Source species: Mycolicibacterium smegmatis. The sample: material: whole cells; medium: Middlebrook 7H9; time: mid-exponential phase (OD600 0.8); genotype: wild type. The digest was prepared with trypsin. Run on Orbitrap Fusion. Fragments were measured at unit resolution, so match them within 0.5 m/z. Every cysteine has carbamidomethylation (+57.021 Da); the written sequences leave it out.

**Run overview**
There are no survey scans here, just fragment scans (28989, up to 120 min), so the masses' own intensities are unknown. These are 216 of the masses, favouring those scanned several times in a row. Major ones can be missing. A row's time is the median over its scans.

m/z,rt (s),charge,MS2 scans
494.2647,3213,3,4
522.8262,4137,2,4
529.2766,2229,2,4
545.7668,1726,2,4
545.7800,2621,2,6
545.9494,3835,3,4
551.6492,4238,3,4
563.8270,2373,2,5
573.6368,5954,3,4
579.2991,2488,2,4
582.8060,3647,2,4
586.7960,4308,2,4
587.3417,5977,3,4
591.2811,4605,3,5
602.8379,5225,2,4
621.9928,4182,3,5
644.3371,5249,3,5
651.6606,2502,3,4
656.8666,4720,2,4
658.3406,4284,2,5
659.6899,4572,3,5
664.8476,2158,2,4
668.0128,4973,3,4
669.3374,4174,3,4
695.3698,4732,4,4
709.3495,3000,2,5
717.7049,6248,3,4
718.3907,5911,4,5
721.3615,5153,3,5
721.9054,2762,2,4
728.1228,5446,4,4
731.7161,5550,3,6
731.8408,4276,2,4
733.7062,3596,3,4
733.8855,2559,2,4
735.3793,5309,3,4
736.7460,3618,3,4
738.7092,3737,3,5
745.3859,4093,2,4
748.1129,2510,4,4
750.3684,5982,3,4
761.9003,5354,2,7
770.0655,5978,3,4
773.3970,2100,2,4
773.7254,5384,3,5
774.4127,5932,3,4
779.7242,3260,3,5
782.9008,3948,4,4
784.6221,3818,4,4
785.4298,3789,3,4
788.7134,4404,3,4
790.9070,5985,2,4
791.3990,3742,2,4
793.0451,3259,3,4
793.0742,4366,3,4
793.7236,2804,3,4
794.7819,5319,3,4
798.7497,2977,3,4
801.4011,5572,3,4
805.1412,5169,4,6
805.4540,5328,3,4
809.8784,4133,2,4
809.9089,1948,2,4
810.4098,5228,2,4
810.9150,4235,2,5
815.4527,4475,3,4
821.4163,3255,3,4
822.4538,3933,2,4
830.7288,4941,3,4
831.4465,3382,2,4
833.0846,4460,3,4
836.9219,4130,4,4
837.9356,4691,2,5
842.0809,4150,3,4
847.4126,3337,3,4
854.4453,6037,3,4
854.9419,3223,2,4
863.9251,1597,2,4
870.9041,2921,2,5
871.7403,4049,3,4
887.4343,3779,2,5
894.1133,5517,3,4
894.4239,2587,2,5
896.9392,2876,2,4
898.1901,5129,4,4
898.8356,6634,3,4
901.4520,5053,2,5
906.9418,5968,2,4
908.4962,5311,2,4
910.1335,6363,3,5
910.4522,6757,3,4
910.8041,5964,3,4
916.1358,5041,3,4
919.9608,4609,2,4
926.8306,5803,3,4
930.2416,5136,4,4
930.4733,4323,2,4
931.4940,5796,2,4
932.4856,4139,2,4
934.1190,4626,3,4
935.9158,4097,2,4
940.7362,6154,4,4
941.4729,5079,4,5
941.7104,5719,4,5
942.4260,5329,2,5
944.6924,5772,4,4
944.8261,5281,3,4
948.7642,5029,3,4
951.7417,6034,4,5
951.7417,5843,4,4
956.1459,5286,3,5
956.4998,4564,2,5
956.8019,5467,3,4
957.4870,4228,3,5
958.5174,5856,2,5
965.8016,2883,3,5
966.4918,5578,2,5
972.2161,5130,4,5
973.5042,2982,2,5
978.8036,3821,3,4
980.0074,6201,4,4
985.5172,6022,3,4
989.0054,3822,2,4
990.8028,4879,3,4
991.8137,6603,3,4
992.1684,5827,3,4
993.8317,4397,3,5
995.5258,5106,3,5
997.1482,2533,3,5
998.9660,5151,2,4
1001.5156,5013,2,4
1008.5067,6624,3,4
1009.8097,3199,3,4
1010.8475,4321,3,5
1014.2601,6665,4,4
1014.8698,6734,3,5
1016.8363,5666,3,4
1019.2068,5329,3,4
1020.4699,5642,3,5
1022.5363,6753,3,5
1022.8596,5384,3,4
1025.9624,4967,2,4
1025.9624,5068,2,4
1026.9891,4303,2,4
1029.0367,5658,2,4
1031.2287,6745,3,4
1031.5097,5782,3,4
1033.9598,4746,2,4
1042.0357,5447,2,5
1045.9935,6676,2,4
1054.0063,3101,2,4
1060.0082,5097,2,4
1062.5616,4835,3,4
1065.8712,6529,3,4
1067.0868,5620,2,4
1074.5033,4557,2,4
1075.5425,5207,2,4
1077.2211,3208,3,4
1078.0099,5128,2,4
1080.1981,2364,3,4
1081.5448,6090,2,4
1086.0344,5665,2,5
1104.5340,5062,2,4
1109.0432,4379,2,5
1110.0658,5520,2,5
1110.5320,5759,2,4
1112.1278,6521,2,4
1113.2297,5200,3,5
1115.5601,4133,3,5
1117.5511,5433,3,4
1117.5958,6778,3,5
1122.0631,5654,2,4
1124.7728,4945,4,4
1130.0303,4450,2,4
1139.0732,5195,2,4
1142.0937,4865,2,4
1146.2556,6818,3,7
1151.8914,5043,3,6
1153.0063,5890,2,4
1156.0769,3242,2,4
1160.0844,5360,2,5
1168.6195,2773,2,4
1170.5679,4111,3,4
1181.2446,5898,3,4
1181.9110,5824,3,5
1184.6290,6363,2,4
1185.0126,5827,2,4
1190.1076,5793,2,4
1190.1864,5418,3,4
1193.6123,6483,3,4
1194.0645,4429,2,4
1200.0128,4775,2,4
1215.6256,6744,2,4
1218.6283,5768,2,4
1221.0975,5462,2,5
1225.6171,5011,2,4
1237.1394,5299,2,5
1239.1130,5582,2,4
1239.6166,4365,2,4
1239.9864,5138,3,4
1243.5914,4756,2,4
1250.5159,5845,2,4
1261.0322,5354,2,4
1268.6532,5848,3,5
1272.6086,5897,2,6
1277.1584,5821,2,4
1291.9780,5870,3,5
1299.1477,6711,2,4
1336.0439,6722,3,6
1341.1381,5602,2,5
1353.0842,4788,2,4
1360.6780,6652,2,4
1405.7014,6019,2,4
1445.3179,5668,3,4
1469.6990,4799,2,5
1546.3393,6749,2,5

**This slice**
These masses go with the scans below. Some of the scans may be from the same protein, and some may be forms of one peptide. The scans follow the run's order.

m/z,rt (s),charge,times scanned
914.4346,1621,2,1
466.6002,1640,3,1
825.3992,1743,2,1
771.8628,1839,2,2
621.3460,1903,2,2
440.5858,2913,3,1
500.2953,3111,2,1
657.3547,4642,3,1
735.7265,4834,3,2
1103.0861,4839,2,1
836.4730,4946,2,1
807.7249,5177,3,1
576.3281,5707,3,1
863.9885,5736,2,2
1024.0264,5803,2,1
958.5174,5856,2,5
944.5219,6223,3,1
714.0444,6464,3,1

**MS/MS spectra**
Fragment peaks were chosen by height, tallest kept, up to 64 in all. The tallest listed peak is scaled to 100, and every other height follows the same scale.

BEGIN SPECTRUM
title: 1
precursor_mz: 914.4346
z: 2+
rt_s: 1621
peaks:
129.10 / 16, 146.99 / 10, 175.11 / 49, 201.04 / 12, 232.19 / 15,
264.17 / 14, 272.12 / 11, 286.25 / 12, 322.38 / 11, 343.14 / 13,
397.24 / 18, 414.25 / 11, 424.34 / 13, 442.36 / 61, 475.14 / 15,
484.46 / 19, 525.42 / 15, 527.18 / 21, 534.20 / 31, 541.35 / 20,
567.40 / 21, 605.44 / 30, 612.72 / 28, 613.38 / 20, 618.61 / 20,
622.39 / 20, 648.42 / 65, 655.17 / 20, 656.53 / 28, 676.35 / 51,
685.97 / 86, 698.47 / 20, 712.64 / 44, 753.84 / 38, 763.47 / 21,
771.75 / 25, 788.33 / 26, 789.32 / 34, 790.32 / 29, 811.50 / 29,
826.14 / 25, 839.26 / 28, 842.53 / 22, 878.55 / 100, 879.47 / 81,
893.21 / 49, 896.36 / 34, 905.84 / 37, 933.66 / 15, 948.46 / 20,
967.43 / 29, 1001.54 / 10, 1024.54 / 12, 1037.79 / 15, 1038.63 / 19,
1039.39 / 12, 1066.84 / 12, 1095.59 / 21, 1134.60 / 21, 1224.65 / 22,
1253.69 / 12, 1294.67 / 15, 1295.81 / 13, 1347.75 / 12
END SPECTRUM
Peak annotations: {"286.25": "b2", "343.14": "b3", "414.25": "a4", "424.34": "b4-H2O", "442.36": "b4", "484.46": "b8^2", "648.42": "b12^2 or a6", "676.35": "b6", "712.64": "b13^2", "811.50": "a7", "839.26": "b7", "905.84": "precursor-H2O^2", "967.43": "b8", "1024.54": "b9", "1095.59": "b10", "1134.60": "y11-H2O", "1224.65": "b11"}
Ranked matches:
1) ERGVPHYQGAEAQTSTP (near certain, 99%)
Protein: Helix-turn-helix motif (MSMEG_5136, A0R2J4)

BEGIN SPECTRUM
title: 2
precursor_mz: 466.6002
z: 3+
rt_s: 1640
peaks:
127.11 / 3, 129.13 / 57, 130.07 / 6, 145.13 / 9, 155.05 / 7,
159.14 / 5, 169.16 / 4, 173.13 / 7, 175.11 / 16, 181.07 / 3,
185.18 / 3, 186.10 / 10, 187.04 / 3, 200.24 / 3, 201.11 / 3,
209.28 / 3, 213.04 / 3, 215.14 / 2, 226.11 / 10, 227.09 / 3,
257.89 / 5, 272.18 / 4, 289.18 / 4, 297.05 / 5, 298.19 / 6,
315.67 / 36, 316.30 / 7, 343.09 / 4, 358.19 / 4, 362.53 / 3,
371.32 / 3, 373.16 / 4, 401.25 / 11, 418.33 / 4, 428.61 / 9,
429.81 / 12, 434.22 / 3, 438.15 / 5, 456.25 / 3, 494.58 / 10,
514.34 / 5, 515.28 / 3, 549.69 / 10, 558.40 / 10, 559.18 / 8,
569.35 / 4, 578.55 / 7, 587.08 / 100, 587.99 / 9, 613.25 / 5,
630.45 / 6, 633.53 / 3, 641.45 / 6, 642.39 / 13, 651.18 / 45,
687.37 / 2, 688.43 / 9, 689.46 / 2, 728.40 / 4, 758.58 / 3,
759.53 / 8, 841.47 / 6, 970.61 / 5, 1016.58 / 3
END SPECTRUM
Peak annotations: {"175.11": "y1", "226.11": "b2", "315.67": "y5^2", "401.25": "y3-NH3", "418.33": "y3", "428.61": "y11-H2O^3 or y11-NH3^3", "429.81": "y7^2", "494.58": "y8^2", "514.34": "y4-NH3", "549.69": "y9-H2O^2 or y9-NH3^2", "558.40": "y9^2", "587.08": "y10^2", "630.45": "y5", "651.18": "y11^2"}
Ranked matches:
1) PKGQELDVLSRR (near certain, 99%)
Protein: Helix-turn-helix motif (MSMEG_5136, A0R2J4)

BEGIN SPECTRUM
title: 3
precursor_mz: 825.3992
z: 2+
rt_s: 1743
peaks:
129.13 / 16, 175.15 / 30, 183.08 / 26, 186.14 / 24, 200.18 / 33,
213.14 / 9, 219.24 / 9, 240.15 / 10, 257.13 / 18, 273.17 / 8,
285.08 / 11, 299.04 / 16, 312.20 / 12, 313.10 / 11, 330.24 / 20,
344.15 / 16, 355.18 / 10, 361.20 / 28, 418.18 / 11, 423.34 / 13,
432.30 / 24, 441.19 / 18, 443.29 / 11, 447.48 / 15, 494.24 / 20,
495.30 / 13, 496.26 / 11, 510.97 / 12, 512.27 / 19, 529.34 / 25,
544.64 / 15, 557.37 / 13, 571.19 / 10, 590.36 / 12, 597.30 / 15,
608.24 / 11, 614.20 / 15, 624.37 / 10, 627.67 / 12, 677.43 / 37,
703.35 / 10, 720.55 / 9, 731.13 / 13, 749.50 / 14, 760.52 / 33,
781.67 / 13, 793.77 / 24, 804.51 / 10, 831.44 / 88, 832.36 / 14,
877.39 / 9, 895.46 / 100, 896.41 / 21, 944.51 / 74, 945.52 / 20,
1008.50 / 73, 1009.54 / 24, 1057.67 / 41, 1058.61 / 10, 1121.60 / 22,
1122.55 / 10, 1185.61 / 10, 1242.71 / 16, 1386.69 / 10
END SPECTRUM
Peak annotations: {"175.15": "y1", "183.08": "b2-NH3", "200.18": "b2", "240.15": "b3-NH3", "257.13": "b3", "344.15": "b4", "361.20": "y3", "432.30": "y4", "512.27": "b6-NH3", "529.34": "b6", "590.36": "y6", "624.37": "b7-H2O", "677.43": "y7", "877.39": "y9-H2O", "895.46": "y9", "896.41": "y9 M+1", "1008.50": "y10", "1009.54": "y10 M+1", "1121.60": "y11", "1122.55": "y11 M+1"}
Ranked matches:
1) AQGSGQIIAM(ox)SSAAGER (near certain, 99%)
Protein: Decaprenylphosphoryl-2-keto-beta-D-erythro-pentose reductase (dprE2, A0R610)

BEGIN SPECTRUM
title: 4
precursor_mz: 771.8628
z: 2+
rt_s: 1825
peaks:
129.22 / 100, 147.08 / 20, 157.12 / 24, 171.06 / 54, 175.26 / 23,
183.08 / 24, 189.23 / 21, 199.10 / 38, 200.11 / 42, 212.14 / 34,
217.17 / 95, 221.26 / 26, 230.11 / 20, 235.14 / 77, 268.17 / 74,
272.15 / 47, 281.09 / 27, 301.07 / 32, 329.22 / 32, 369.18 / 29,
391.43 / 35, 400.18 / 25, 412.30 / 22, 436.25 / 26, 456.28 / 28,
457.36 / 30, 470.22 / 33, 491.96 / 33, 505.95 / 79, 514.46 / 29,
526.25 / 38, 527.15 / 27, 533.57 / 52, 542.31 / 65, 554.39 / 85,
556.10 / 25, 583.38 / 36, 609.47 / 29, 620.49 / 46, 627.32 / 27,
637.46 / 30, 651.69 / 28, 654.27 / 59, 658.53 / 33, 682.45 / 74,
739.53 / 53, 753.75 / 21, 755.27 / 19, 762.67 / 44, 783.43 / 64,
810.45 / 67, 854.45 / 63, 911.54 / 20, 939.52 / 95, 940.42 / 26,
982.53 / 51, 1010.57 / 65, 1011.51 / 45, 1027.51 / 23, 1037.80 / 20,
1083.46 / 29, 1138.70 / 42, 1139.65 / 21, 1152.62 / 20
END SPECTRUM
Compared with scan 1, the neutral mass is about 285.14 Da lighter. Moved by the same mass: that scan's b4 to 157.12 (b2 here), b6 to 391.43 (b4 here), b7 to 554.39 (b5 here), b8 to 682.45 (b6 here), b9 to 739.53 (b7 here).
Peak annotations: {"129.22": "a2", "157.12": "b2", "217.17": "y2", "391.43": "b4", "505.95": "b10^2", "554.39": "b5", "682.45": "b6", "739.53": "b7", "762.67": "precursor-H2O^2", "810.45": "b8", "911.54": "a9", "939.52": "b9", "940.42": "b9 M+1", "1010.57": "b10", "1011.51": "b10 M+1", "1138.70": "b11", "1139.65": "b11 M+1", "1152.62": "y11"}
Ranked matches:
1) GVPHYQGAEAQTSTP (near certain, 99%)
Protein: Helix-turn-helix motif (MSMEG_5136, A0R2J4)

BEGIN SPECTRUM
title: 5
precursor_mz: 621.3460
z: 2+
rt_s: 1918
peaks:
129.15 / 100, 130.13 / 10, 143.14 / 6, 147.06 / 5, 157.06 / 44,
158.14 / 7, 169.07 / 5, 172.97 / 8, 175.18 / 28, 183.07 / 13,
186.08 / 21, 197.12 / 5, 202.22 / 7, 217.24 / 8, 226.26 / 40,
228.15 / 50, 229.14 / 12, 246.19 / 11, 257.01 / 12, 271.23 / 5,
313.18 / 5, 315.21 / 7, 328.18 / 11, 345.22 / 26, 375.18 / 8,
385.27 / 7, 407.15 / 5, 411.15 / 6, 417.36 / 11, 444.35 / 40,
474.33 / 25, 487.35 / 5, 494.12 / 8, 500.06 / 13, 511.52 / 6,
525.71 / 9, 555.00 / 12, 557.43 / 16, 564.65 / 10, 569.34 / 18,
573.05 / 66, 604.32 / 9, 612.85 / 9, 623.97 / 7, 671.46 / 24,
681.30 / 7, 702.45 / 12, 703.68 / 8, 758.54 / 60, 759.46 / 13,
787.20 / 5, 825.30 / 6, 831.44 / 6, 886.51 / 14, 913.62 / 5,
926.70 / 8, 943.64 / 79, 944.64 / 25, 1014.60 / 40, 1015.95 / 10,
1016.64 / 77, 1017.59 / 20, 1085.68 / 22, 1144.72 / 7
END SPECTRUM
Compared with scan 2, the neutral mass is about 156.10 Da lighter. The peaks in common include scan 2's b2 and y1. Shifted by that mass, divided by the ion's charge: scan 2's y5 to 474.33 (y4 here), y11^2 to 573.05 (y10^2 here).
Peak annotations: {"157.06": "y1-H2O", "175.18": "y1", "226.26": "b2", "375.18": "y3", "411.15": "b4", "474.33": "y4", "500.06": "y9-H2O^2", "573.05": "y10^2", "702.45": "y6", "831.44": "y7", "1016.64": "y9", "1017.59": "y9 M+1", "1144.72": "y10"}
Ranked matches:
1) PKGQELDVLSR (very likely, 95%)
Protein: Helix-turn-helix motif (MSMEG_5136, A0R2J4)

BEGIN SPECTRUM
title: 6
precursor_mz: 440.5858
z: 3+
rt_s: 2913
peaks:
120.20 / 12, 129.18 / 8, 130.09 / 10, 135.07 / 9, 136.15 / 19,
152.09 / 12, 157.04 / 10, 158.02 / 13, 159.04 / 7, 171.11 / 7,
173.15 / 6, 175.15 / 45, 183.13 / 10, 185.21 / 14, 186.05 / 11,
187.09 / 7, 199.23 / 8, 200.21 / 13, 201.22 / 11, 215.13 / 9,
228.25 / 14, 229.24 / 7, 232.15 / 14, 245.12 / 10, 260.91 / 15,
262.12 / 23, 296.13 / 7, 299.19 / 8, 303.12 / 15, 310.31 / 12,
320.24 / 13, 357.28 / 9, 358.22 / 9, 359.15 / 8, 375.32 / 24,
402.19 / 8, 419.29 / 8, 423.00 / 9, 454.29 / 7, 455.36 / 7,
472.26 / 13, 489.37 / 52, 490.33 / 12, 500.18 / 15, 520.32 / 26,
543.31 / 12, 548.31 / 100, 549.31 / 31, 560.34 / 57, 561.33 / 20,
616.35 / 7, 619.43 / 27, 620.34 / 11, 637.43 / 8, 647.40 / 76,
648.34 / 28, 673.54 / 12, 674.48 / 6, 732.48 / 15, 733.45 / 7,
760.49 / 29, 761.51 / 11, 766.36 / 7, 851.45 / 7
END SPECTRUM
Peak annotations: {"136.15": "immonium Y", "175.15": "y1", "245.12": "y2-NH3 or y4^2", "262.12": "y2", "320.24": "b2", "357.28": "y3-H2O", "375.32": "y3", "419.29": "b3", "472.26": "y4-NH3", "489.37": "y4", "490.33": "y4 M+1", "520.32": "a4", "543.31": "y5-NH3", "548.31": "b4", "549.31": "b4 M+1", "560.34": "y5", "561.33": "y5 M+1", "647.40": "b5", "648.34": "b5 M+1", "673.54": "y6", "674.48": "y6 M+1", "760.49": "b6", "761.51": "b6 M+1"}
Ranked matches:
1) YRVEVLANLSR (near certain, 99%)
Protein: Inositol-1-monophosphatase ImpA (impA, A0QX86)

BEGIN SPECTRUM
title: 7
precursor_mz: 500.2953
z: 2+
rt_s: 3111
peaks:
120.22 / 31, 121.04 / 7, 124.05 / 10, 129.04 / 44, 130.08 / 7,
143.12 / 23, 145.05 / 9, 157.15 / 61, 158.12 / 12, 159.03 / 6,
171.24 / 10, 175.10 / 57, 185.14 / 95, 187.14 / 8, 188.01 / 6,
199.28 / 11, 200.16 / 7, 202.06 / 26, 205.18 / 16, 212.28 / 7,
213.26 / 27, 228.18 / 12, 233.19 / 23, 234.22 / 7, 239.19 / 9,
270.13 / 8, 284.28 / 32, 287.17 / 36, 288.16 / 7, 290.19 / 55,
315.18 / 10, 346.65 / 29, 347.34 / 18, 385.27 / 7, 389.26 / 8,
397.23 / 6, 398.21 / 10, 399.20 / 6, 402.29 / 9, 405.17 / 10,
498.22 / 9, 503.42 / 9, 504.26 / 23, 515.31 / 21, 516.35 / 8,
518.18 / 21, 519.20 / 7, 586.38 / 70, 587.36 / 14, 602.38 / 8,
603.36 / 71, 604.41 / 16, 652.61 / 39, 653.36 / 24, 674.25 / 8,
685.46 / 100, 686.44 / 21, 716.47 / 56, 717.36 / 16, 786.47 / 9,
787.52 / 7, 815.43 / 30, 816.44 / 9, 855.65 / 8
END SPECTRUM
Peak annotations: {"157.15": "a2 or y1-H2O", "175.10": "y1", "185.14": "b2", "284.28": "b3", "290.19": "y2", "397.23": "b4", "405.17": "y3", "504.26": "y4", "603.36": "y5", "604.41": "y5 M+1", "716.47": "y6", "717.36": "y6 M+1", "815.43": "y7", "816.44": "y7 M+1"}
Ranked matches:
1) ALVIVVDDR (near certain, 99%)
Protein: Molybdopterin biosynthesis protein (MSMEG_5485, A0R3I5)

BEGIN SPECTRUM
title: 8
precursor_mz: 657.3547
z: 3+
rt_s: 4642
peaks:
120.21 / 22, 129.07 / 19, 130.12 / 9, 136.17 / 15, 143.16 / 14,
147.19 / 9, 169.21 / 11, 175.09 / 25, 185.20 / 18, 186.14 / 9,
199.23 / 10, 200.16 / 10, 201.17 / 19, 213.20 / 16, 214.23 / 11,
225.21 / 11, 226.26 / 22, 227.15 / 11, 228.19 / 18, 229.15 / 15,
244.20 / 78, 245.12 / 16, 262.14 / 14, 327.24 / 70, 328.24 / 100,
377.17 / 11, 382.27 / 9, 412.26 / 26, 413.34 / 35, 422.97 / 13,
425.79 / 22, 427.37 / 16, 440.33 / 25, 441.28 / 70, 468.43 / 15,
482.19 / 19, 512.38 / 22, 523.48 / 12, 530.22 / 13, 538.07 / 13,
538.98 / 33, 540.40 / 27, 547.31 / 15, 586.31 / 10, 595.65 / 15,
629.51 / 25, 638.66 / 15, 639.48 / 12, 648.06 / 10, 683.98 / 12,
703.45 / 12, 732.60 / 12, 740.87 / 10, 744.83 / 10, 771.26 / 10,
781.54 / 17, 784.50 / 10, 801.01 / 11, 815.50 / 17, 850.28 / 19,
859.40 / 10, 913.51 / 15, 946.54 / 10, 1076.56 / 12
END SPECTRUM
Peak annotations: {"120.21": "immonium F", "129.07": "y1-H2O", "147.19": "y1", "244.20": "y2", "425.79": "b7^2", "482.19": "b8^2", "538.98": "b9^2", "547.31": "y5", "595.65": "b10^2", "703.45": "b6-H2O or b12-H2O^2", "740.87": "b13^2", "781.54": "y7", "850.28": "b7", "1076.56": "b9"}
Ranked matches:
1) NTDHRPEILLSFGFVPK (near certain, 99%)
Protein: Methylenetetrahydrofolate reductase (MSMEI_6470, I7GG10)

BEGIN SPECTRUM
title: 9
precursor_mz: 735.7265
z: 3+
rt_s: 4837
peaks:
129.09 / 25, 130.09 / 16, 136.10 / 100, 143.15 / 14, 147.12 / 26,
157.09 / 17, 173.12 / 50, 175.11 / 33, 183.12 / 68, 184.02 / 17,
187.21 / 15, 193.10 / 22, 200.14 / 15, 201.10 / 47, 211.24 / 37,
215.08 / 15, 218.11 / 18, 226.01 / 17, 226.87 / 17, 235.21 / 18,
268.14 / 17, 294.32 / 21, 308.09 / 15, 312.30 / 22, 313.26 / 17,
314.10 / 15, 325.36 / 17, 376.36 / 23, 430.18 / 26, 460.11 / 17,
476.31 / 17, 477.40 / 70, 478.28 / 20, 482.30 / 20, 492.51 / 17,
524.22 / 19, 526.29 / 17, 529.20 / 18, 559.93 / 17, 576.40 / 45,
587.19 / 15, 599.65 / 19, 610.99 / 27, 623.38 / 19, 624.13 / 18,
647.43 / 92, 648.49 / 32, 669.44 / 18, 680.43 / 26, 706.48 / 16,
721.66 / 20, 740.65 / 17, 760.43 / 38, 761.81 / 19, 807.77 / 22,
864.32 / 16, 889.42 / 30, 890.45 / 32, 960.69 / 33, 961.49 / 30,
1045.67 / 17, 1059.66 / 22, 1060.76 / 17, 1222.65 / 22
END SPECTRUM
Peak annotations: {"129.09": "y1-H2O", "136.10": "immonium Y", "147.12": "y1", "173.12": "a2", "183.12": "b2-H2O", "200.14": "y2-H2O", "201.10": "b2", "218.11": "y2", "376.36": "y4", "477.40": "y5", "478.28": "y5 M+1", "492.51": "b9^2", "576.40": "y6", "623.38": "b11^2", "647.43": "y7", "648.49": "y7 M+1", "740.65": "y14^2", "760.43": "y8", "889.42": "y9", "960.69": "y10", "1059.66": "y11", "1060.76": "y11 M+1", "1222.65": "y12"}
Ranked matches:
1) EAPLTVDKEYVAELAVTASAK (near certain, 98%)
Protein: Decaprenylphosphoryl-2-keto-beta-D-erythro-pentose reductase (dprE2, A0R610)

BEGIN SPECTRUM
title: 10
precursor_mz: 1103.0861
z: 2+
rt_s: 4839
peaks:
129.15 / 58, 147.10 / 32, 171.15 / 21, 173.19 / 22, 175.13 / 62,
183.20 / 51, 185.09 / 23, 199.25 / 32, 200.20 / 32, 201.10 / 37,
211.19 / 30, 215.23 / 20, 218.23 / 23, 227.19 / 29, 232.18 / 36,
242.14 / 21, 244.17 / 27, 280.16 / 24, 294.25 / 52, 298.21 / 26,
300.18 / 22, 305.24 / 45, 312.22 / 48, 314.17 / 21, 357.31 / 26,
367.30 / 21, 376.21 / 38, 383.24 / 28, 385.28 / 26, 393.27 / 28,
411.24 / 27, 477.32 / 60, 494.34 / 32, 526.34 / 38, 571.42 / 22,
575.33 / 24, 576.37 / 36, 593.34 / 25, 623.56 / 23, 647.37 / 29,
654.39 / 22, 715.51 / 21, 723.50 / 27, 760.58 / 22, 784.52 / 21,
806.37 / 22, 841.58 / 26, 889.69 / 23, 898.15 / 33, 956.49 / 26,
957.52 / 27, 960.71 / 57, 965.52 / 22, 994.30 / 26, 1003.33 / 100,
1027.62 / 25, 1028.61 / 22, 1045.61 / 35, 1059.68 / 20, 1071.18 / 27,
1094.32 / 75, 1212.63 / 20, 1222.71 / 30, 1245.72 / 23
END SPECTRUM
Same neutral mass as scan 9, in a different charge state and at about the same time. Recurring here: scan 9's y4, y5, y6, y7, y8, y10, y11 and y12.
Peak annotations: {"129.15": "y1-H2O", "147.10": "y1", "173.19": "a2", "183.20": "b2-H2O", "201.10": "b2", "218.23": "y2", "280.16": "b3-H2O", "298.21": "b3", "305.24": "y3", "376.21": "y4", "383.24": "a4", "393.27": "b4-H2O", "411.24": "b4", "477.32": "y5", "494.34": "b5-H2O", "576.37": "y6", "593.34": "b6-H2O", "623.56": "b11^2", "647.37": "y7", "723.50": "b13^2", "760.58": "y8", "898.15": "y17^2", "960.71": "y10", "965.52": "b9-H2O", "1003.33": "y19^2", "1059.68": "y11", "1094.32": "precursor-H2O^2", "1222.71": "y12", "1245.72": "b11"}
Ranked matches:
1) EAPLTVDKEYVAELAVTASAK (near certain, 99%)
Protein: Decaprenylphosphoryl-2-keto-beta-D-erythro-pentose reductase (dprE2, A0R610)

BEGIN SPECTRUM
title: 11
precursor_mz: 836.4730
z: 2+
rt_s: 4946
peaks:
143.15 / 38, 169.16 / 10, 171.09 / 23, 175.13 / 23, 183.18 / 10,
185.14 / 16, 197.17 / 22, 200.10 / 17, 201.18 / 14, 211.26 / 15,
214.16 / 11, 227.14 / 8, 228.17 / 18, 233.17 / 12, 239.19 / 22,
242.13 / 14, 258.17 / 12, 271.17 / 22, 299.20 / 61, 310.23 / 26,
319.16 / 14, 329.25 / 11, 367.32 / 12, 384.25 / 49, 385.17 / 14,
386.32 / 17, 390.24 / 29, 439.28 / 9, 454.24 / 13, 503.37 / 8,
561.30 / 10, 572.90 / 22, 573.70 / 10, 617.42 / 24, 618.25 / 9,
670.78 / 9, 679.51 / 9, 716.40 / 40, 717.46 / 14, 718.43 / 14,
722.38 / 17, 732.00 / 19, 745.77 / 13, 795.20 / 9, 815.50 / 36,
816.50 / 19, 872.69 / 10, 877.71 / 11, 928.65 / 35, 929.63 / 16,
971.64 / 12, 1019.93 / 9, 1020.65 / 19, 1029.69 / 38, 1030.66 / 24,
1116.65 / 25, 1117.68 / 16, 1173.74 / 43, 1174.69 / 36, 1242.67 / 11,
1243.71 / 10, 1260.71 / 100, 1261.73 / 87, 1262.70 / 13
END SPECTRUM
Peak annotations: {"143.15": "a2", "171.09": "b2", "175.13": "y1", "214.16": "a3", "242.13": "b3", "271.17": "a4", "299.20": "b4", "319.16": "y3", "384.25": "a5", "390.24": "y4", "503.37": "y5", "617.42": "y6", "618.25": "y6 M+1", "716.40": "y7", "717.46": "y7 M+1", "815.50": "y8", "816.50": "y8 M+1", "928.65": "y9", "929.63": "y9 M+1", "1029.69": "y10", "1030.66": "y10 M+1", "1116.65": "y11", "1117.68": "y11 M+1", "1173.74": "y12", "1174.69": "y12 M+1", "1242.67": "y13-H2O", "1260.71": "y13", "1261.73": "y13 M+1"}
Ranked matches:
1) GLAGISGSTLVVNIAGSR (near certain, 99%)
Protein: Molybdopterin biosynthesis protein (MSMEG_5485, A0R3I5)

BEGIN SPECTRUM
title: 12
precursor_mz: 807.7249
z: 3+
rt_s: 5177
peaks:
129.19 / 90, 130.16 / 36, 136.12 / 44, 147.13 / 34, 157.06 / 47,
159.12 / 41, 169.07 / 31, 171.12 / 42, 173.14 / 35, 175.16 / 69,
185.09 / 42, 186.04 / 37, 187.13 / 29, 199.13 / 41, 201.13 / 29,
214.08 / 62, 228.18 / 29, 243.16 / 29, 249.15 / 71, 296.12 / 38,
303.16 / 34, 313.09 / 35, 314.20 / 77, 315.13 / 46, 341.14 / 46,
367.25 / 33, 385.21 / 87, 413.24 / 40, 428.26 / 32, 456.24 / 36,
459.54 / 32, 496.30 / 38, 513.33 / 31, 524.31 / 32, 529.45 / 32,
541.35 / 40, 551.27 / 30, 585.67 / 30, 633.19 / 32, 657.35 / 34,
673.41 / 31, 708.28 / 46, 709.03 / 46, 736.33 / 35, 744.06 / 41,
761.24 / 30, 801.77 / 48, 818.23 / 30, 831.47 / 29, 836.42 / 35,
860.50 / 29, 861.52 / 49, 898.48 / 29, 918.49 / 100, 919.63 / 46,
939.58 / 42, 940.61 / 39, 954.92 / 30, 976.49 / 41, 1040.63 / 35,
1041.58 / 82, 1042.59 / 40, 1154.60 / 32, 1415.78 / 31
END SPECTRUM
Peak annotations: {"129.19": "y1-H2O", "147.13": "y1", "228.18": "y2-H2O", "249.15": "b2", "496.30": "y4", "529.45": "y15^3", "708.28": "b7 or y13^2", "744.06": "y14^2", "801.77": "precursor-H2O^3", "818.23": "b9-H2O", "831.47": "y7", "836.42": "b9", "918.49": "y8", "919.63": "y8 M+1", "1415.78": "y13"}
Ranked matches:
1) TM(ox)TDGEGAGVAPTDALSTFSHLVK (very likely, 90%)
Protein: Methylenetetrahydrofolate reductase (MSMEI_6470, I7GG10)

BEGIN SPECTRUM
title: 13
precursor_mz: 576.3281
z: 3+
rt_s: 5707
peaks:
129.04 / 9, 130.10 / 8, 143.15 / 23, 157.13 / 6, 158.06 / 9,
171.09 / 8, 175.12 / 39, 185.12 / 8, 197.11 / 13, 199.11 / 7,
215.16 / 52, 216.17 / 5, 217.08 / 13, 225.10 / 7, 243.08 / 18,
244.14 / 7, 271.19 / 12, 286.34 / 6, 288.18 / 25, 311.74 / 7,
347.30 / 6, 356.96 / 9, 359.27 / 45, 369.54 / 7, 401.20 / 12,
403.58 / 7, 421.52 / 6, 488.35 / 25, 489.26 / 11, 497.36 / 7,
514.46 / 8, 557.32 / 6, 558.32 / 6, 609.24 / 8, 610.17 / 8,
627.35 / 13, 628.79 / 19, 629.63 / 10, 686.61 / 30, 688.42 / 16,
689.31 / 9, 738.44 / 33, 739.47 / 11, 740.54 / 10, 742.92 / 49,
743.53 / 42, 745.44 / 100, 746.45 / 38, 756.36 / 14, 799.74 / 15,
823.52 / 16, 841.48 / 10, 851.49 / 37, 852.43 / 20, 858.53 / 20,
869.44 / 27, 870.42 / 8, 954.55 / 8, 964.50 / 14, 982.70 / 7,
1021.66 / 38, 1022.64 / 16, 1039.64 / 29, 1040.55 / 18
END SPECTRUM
Peak annotations: {"157.13": "y1-H2O", "158.06": "y1-NH3", "175.12": "y1", "215.16": "a2", "225.10": "b2-H2O", "243.08": "b2", "271.19": "y2-NH3", "288.18": "y2", "359.27": "y3", "488.35": "y4", "489.26": "y4 M+1", "557.32": "y5-H2O", "627.35": "b5", "628.79": "y11^2", "686.61": "y12^2", "688.42": "y6", "689.31": "y6 M+1", "738.44": "b6-H2O", "739.47": "b6-H2O M+1", "742.92": "y13^2", "745.44": "y7", "746.45": "y7 M+1", "756.36": "b6", "799.74": "y14^2", "841.48": "y8-NH3 or a7", "851.49": "b7-H2O", "852.43": "b7-H2O M+1", "858.53": "y8", "869.44": "b7", "870.42": "b7 M+1", "954.55": "y9-NH3 or a8", "982.70": "b8", "1039.64": "b9", "1040.55": "b9 M+1"}
Ranked matches:
1) ELLDRELLGISEALR (near certain, 99%)
Protein: Molybdopterin biosynthesis protein (MSMEG_5485, A0R3I5)

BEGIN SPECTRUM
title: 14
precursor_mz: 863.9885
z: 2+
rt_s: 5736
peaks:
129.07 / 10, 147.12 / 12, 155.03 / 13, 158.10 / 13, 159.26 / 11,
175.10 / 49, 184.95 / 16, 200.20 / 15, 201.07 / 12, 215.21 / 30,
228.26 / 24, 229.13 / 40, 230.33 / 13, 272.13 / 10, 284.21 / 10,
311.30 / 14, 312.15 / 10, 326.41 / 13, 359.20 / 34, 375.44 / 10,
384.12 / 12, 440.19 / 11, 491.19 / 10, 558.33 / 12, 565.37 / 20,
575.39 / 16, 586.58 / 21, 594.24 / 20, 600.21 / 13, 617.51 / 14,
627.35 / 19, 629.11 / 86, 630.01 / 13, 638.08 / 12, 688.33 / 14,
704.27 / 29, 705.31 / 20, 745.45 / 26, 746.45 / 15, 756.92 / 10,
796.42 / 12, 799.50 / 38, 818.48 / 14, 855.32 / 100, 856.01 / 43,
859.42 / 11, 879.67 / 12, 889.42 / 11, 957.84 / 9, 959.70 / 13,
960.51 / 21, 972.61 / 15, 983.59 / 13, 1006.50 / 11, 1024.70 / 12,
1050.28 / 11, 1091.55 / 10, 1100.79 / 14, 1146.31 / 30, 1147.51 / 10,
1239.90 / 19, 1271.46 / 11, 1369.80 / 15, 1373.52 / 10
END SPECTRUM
Same neutral mass as scan 13, in a different charge state and at about the same time. Shared peaks include that scan's b5, y1, y3, y6, y7, y11^2 and y14^2.
Peak annotations: {"158.10": "y1-NH3", "175.10": "y1", "215.21": "a2", "359.20": "y3", "558.33": "y5-NH3", "575.39": "y5", "627.35": "b5", "629.11": "y11^2", "688.33": "y6", "745.45": "y7", "746.45": "y7 M+1", "799.50": "y14^2", "855.32": "precursor-H2O^2", "1100.79": "y10"}
Ranked matches:
1) ELLDRELLGISEALR (near certain, 99%)
Protein: Molybdopterin biosynthesis protein (MSMEG_5485, A0R3I5)

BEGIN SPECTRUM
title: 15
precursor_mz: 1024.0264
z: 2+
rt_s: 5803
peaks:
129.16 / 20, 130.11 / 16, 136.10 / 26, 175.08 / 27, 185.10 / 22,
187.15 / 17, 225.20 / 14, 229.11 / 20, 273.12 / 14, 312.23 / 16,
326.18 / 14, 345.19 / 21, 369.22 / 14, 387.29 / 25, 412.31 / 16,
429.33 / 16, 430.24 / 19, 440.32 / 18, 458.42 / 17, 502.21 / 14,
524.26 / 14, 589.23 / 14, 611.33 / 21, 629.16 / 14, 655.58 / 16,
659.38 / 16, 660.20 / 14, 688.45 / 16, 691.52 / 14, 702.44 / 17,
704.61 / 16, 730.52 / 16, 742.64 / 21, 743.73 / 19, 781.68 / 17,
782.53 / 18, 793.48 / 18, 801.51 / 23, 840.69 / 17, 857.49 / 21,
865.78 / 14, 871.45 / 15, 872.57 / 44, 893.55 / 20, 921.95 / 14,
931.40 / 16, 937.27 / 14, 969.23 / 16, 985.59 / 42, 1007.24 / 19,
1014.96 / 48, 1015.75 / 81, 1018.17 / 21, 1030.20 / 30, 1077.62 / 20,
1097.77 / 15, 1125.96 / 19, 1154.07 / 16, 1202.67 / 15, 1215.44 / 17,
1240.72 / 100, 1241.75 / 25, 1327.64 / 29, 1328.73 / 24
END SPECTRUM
Peak annotations: {"175.08": "y1", "187.15": "b2", "229.11": "y2-NH3", "345.19": "b4", "412.31": "y4-H2O", "430.24": "y4 or a5", "440.32": "b5-H2O", "458.42": "b5", "659.38": "y6", "702.44": "b7-H2O", "730.52": "y7", "801.51": "y8", "872.57": "y9", "985.59": "y10", "1014.96": "precursor-H2O^2", "1240.72": "y13", "1241.75": "y13 M+1", "1327.64": "y14", "1328.73": "y14 M+1"}
Ranked matches:
1) SVTGLDFSPSAIAAANDLAAR (near certain, 99%)
Protein: Methyltransferase type 11 (MSMEI_0531, I7FWK6)

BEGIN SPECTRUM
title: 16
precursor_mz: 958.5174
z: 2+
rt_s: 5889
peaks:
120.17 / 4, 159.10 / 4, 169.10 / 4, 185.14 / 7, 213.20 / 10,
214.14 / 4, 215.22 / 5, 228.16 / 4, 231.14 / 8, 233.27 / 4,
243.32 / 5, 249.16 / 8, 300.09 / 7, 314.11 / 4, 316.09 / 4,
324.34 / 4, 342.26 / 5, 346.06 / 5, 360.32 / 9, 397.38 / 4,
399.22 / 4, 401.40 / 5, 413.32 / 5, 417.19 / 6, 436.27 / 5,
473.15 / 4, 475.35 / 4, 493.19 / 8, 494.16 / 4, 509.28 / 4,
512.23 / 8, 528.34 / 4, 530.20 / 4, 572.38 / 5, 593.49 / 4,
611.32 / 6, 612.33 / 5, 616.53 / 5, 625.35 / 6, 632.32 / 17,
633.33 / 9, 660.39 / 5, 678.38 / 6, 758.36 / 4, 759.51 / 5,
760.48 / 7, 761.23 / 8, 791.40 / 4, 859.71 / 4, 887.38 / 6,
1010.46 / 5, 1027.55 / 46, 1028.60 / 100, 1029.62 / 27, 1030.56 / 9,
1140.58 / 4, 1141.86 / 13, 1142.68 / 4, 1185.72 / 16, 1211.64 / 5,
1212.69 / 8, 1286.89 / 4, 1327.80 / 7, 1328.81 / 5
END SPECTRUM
Peak annotations: {"120.17": "immonium F", "185.14": "a2", "213.20": "b2", "342.26": "b3-H2O", "360.32": "b3", "436.27": "y3", "572.38": "b5-H2O", "632.32": "y5", "633.33": "y5 M+1", "758.36": "b7-H2O", "760.48": "y6", "859.71": "y7", "1027.55": "y9", "1140.58": "y10", "1211.64": "y11"}
Ranked matches:
1) LVFTEDALPAVQPVNFR (near certain, 99%)
Protein: Helix-turn-helix motif (MSMEG_5136, A0R2J4)

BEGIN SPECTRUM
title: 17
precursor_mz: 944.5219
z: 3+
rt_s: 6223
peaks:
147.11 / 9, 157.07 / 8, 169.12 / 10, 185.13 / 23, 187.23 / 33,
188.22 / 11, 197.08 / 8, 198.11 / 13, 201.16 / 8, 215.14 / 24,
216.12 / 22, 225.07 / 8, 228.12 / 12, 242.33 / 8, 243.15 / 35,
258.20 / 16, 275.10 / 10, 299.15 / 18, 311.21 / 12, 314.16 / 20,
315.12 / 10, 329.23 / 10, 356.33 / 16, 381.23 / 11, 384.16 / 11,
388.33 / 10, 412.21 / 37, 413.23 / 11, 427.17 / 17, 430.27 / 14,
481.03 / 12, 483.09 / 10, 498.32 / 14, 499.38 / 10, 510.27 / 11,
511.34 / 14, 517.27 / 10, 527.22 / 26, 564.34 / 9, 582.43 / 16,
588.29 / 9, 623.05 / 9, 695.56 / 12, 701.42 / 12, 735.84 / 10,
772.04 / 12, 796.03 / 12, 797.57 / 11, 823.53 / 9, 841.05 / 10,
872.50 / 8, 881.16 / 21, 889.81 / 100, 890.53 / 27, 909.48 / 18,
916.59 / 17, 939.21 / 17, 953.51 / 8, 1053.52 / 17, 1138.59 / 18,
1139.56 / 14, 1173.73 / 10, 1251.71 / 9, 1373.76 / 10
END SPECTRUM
Peak annotations: {"147.11": "y1", "187.23": "a2", "197.08": "b2-H2O", "215.14": "b2", "258.20": "y2-NH3", "275.10": "y2", "311.21": "b3-H2O", "329.23": "b3", "388.33": "y3", "412.21": "b4-H2O", "413.23": "b4-H2O M+1", "430.27": "b4", "511.34": "b5-H2O", "517.27": "y4", "588.29": "y5", "701.42": "y6", "797.57": "y15^2", "841.05": "y16^2", "889.81": "y17^2", "909.48": "y8", "939.21": "y18^2", "1138.59": "y11", "1139.56": "y11 M+1", "1251.71": "y12"}
Ranked matches:
1) TLNTVALELVPSNLDLGTAHALAELQK (near certain, 99%)
Protein: Methylenetetrahydrofolate reductase (MSMEI_6470, I7GG10)

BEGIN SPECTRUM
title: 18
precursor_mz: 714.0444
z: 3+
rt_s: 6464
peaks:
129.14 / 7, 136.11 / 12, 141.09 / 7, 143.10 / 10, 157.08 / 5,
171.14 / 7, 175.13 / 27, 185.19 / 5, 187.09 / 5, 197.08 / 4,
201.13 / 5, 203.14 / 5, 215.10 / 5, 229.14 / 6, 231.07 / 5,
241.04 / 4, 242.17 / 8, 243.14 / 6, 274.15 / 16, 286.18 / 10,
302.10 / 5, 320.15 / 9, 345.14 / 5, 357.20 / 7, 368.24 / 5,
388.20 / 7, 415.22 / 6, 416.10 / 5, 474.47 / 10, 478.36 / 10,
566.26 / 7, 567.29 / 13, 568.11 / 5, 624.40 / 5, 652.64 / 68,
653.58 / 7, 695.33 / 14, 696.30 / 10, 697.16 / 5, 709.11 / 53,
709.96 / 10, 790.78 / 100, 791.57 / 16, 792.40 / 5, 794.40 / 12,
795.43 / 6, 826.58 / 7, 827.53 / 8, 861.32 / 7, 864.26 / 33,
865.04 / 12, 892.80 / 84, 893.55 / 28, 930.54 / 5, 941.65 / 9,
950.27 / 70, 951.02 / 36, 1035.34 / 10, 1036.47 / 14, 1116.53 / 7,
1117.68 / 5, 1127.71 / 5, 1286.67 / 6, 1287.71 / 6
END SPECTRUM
Peak annotations: {"129.14": "b2", "136.11": "immonium Y", "157.08": "y1-H2O", "175.13": "y1", "242.17": "b3", "274.15": "y2", "357.20": "b4", "474.47": "y8^2", "478.36": "y4", "567.29": "y10^2", "652.64": "y12^2", "709.11": "y13^2", "790.78": "y14^2", "864.26": "y15^2", "892.80": "y16^2", "930.54": "y8-NH3", "950.27": "y17^2", "1035.34": "y19^2", "1286.67": "y12-NH3"}
Ranked matches:
1) AGLDGFYLGLGEALREFGVR (near certain, 99%)
Protein: Decaprenylphosphoryl-2-keto-beta-D-erythro-pentose reductase (dprE2, A0R610)

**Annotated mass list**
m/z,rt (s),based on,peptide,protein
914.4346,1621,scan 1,ERGVPHYQGAEAQTSTP,Helix-turn-helix motif (A0R2J4)
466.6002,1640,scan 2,PKGQELDVLSRR,Helix-turn-helix motif (A0R2J4)
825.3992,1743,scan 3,AQGSGQIIAM(ox)SSAAGER,dprE2
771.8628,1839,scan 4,GVPHYQGAEAQTSTP,Helix-turn-helix motif (A0R2J4)
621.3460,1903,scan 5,PKGQELDVLSR,Helix-turn-helix motif (A0R2J4)
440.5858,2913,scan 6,YRVEVLANLSR,impA
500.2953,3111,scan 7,ALVIVVDDR,Molybdopterin biosynthesis protein (A0R3I5)
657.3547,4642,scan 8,NTDHRPEILLSFGFVPK,Methylenetetrahydrofolate reductase (I7GG10)
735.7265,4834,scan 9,EAPLTVDKEYVAELAVTASAK,dprE2
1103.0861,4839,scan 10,EAPLTVDKEYVAELAVTASAK,dprE2
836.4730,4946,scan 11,GLAGISGSTLVVNIAGSR,Molybdopterin biosynthesis protein (A0R3I5)
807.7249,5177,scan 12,TM(ox)TDGEGAGVAPTDALSTFSHLVK,Methylenetetrahydrofolate reductase (I7GG10)
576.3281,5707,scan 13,ELLDRELLGISEALR,Molybdopterin biosynthesis protein (A0R3I5)
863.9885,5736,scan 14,ELLDRELLGISEALR,Molybdopterin biosynthesis protein (A0R3I5)
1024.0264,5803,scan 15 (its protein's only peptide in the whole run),SVTGLDFSPSAIAAANDLAAR,Methyltransferase type 11 (I7FWK6) (rests on one peptide)
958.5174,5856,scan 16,LVFTEDALPAVQPVNFR,Helix-turn-helix motif (A0R2J4)
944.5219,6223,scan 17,TLNTVALELVPSNLDLGTAHALAELQK,Methylenetetrahydrofolate reductase (I7GG10)
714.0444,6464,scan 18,AGLDGFYLGLGEALREFGVR,dprE2

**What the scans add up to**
- Scans 1, 2, 4, 5 and 16: 5 peptides of Helix-turn-helix motif (MSMEG_5136, A0R2J4). These scans cover residues 2-13, 27-43 and 134-150 of its 150 residues.
- Scans 3, 9, 10 and 18: 3 peptides of Decaprenylphosphoryl-2-keto-beta-D-erythro-pentose reductase (dprE2, A0R610). These scans cover residues 136-152, 165-184 and 203-223 of its 254 residues.
- Scans 7, 11, 13 and 14: 3 peptides of Molybdopterin biosynthesis protein (MSMEG_5485, A0R3I5). These scans cover residues 25-33, 105-119 and 135-152 of its 178 residues.
- Scans 8, 12 and 17: 3 peptides of Methylenetetrahydrofolate reductase (MSMEI_6470, I7GG10). These scans cover residues 2-28, 120-143 and 191-207 of its 296 residues.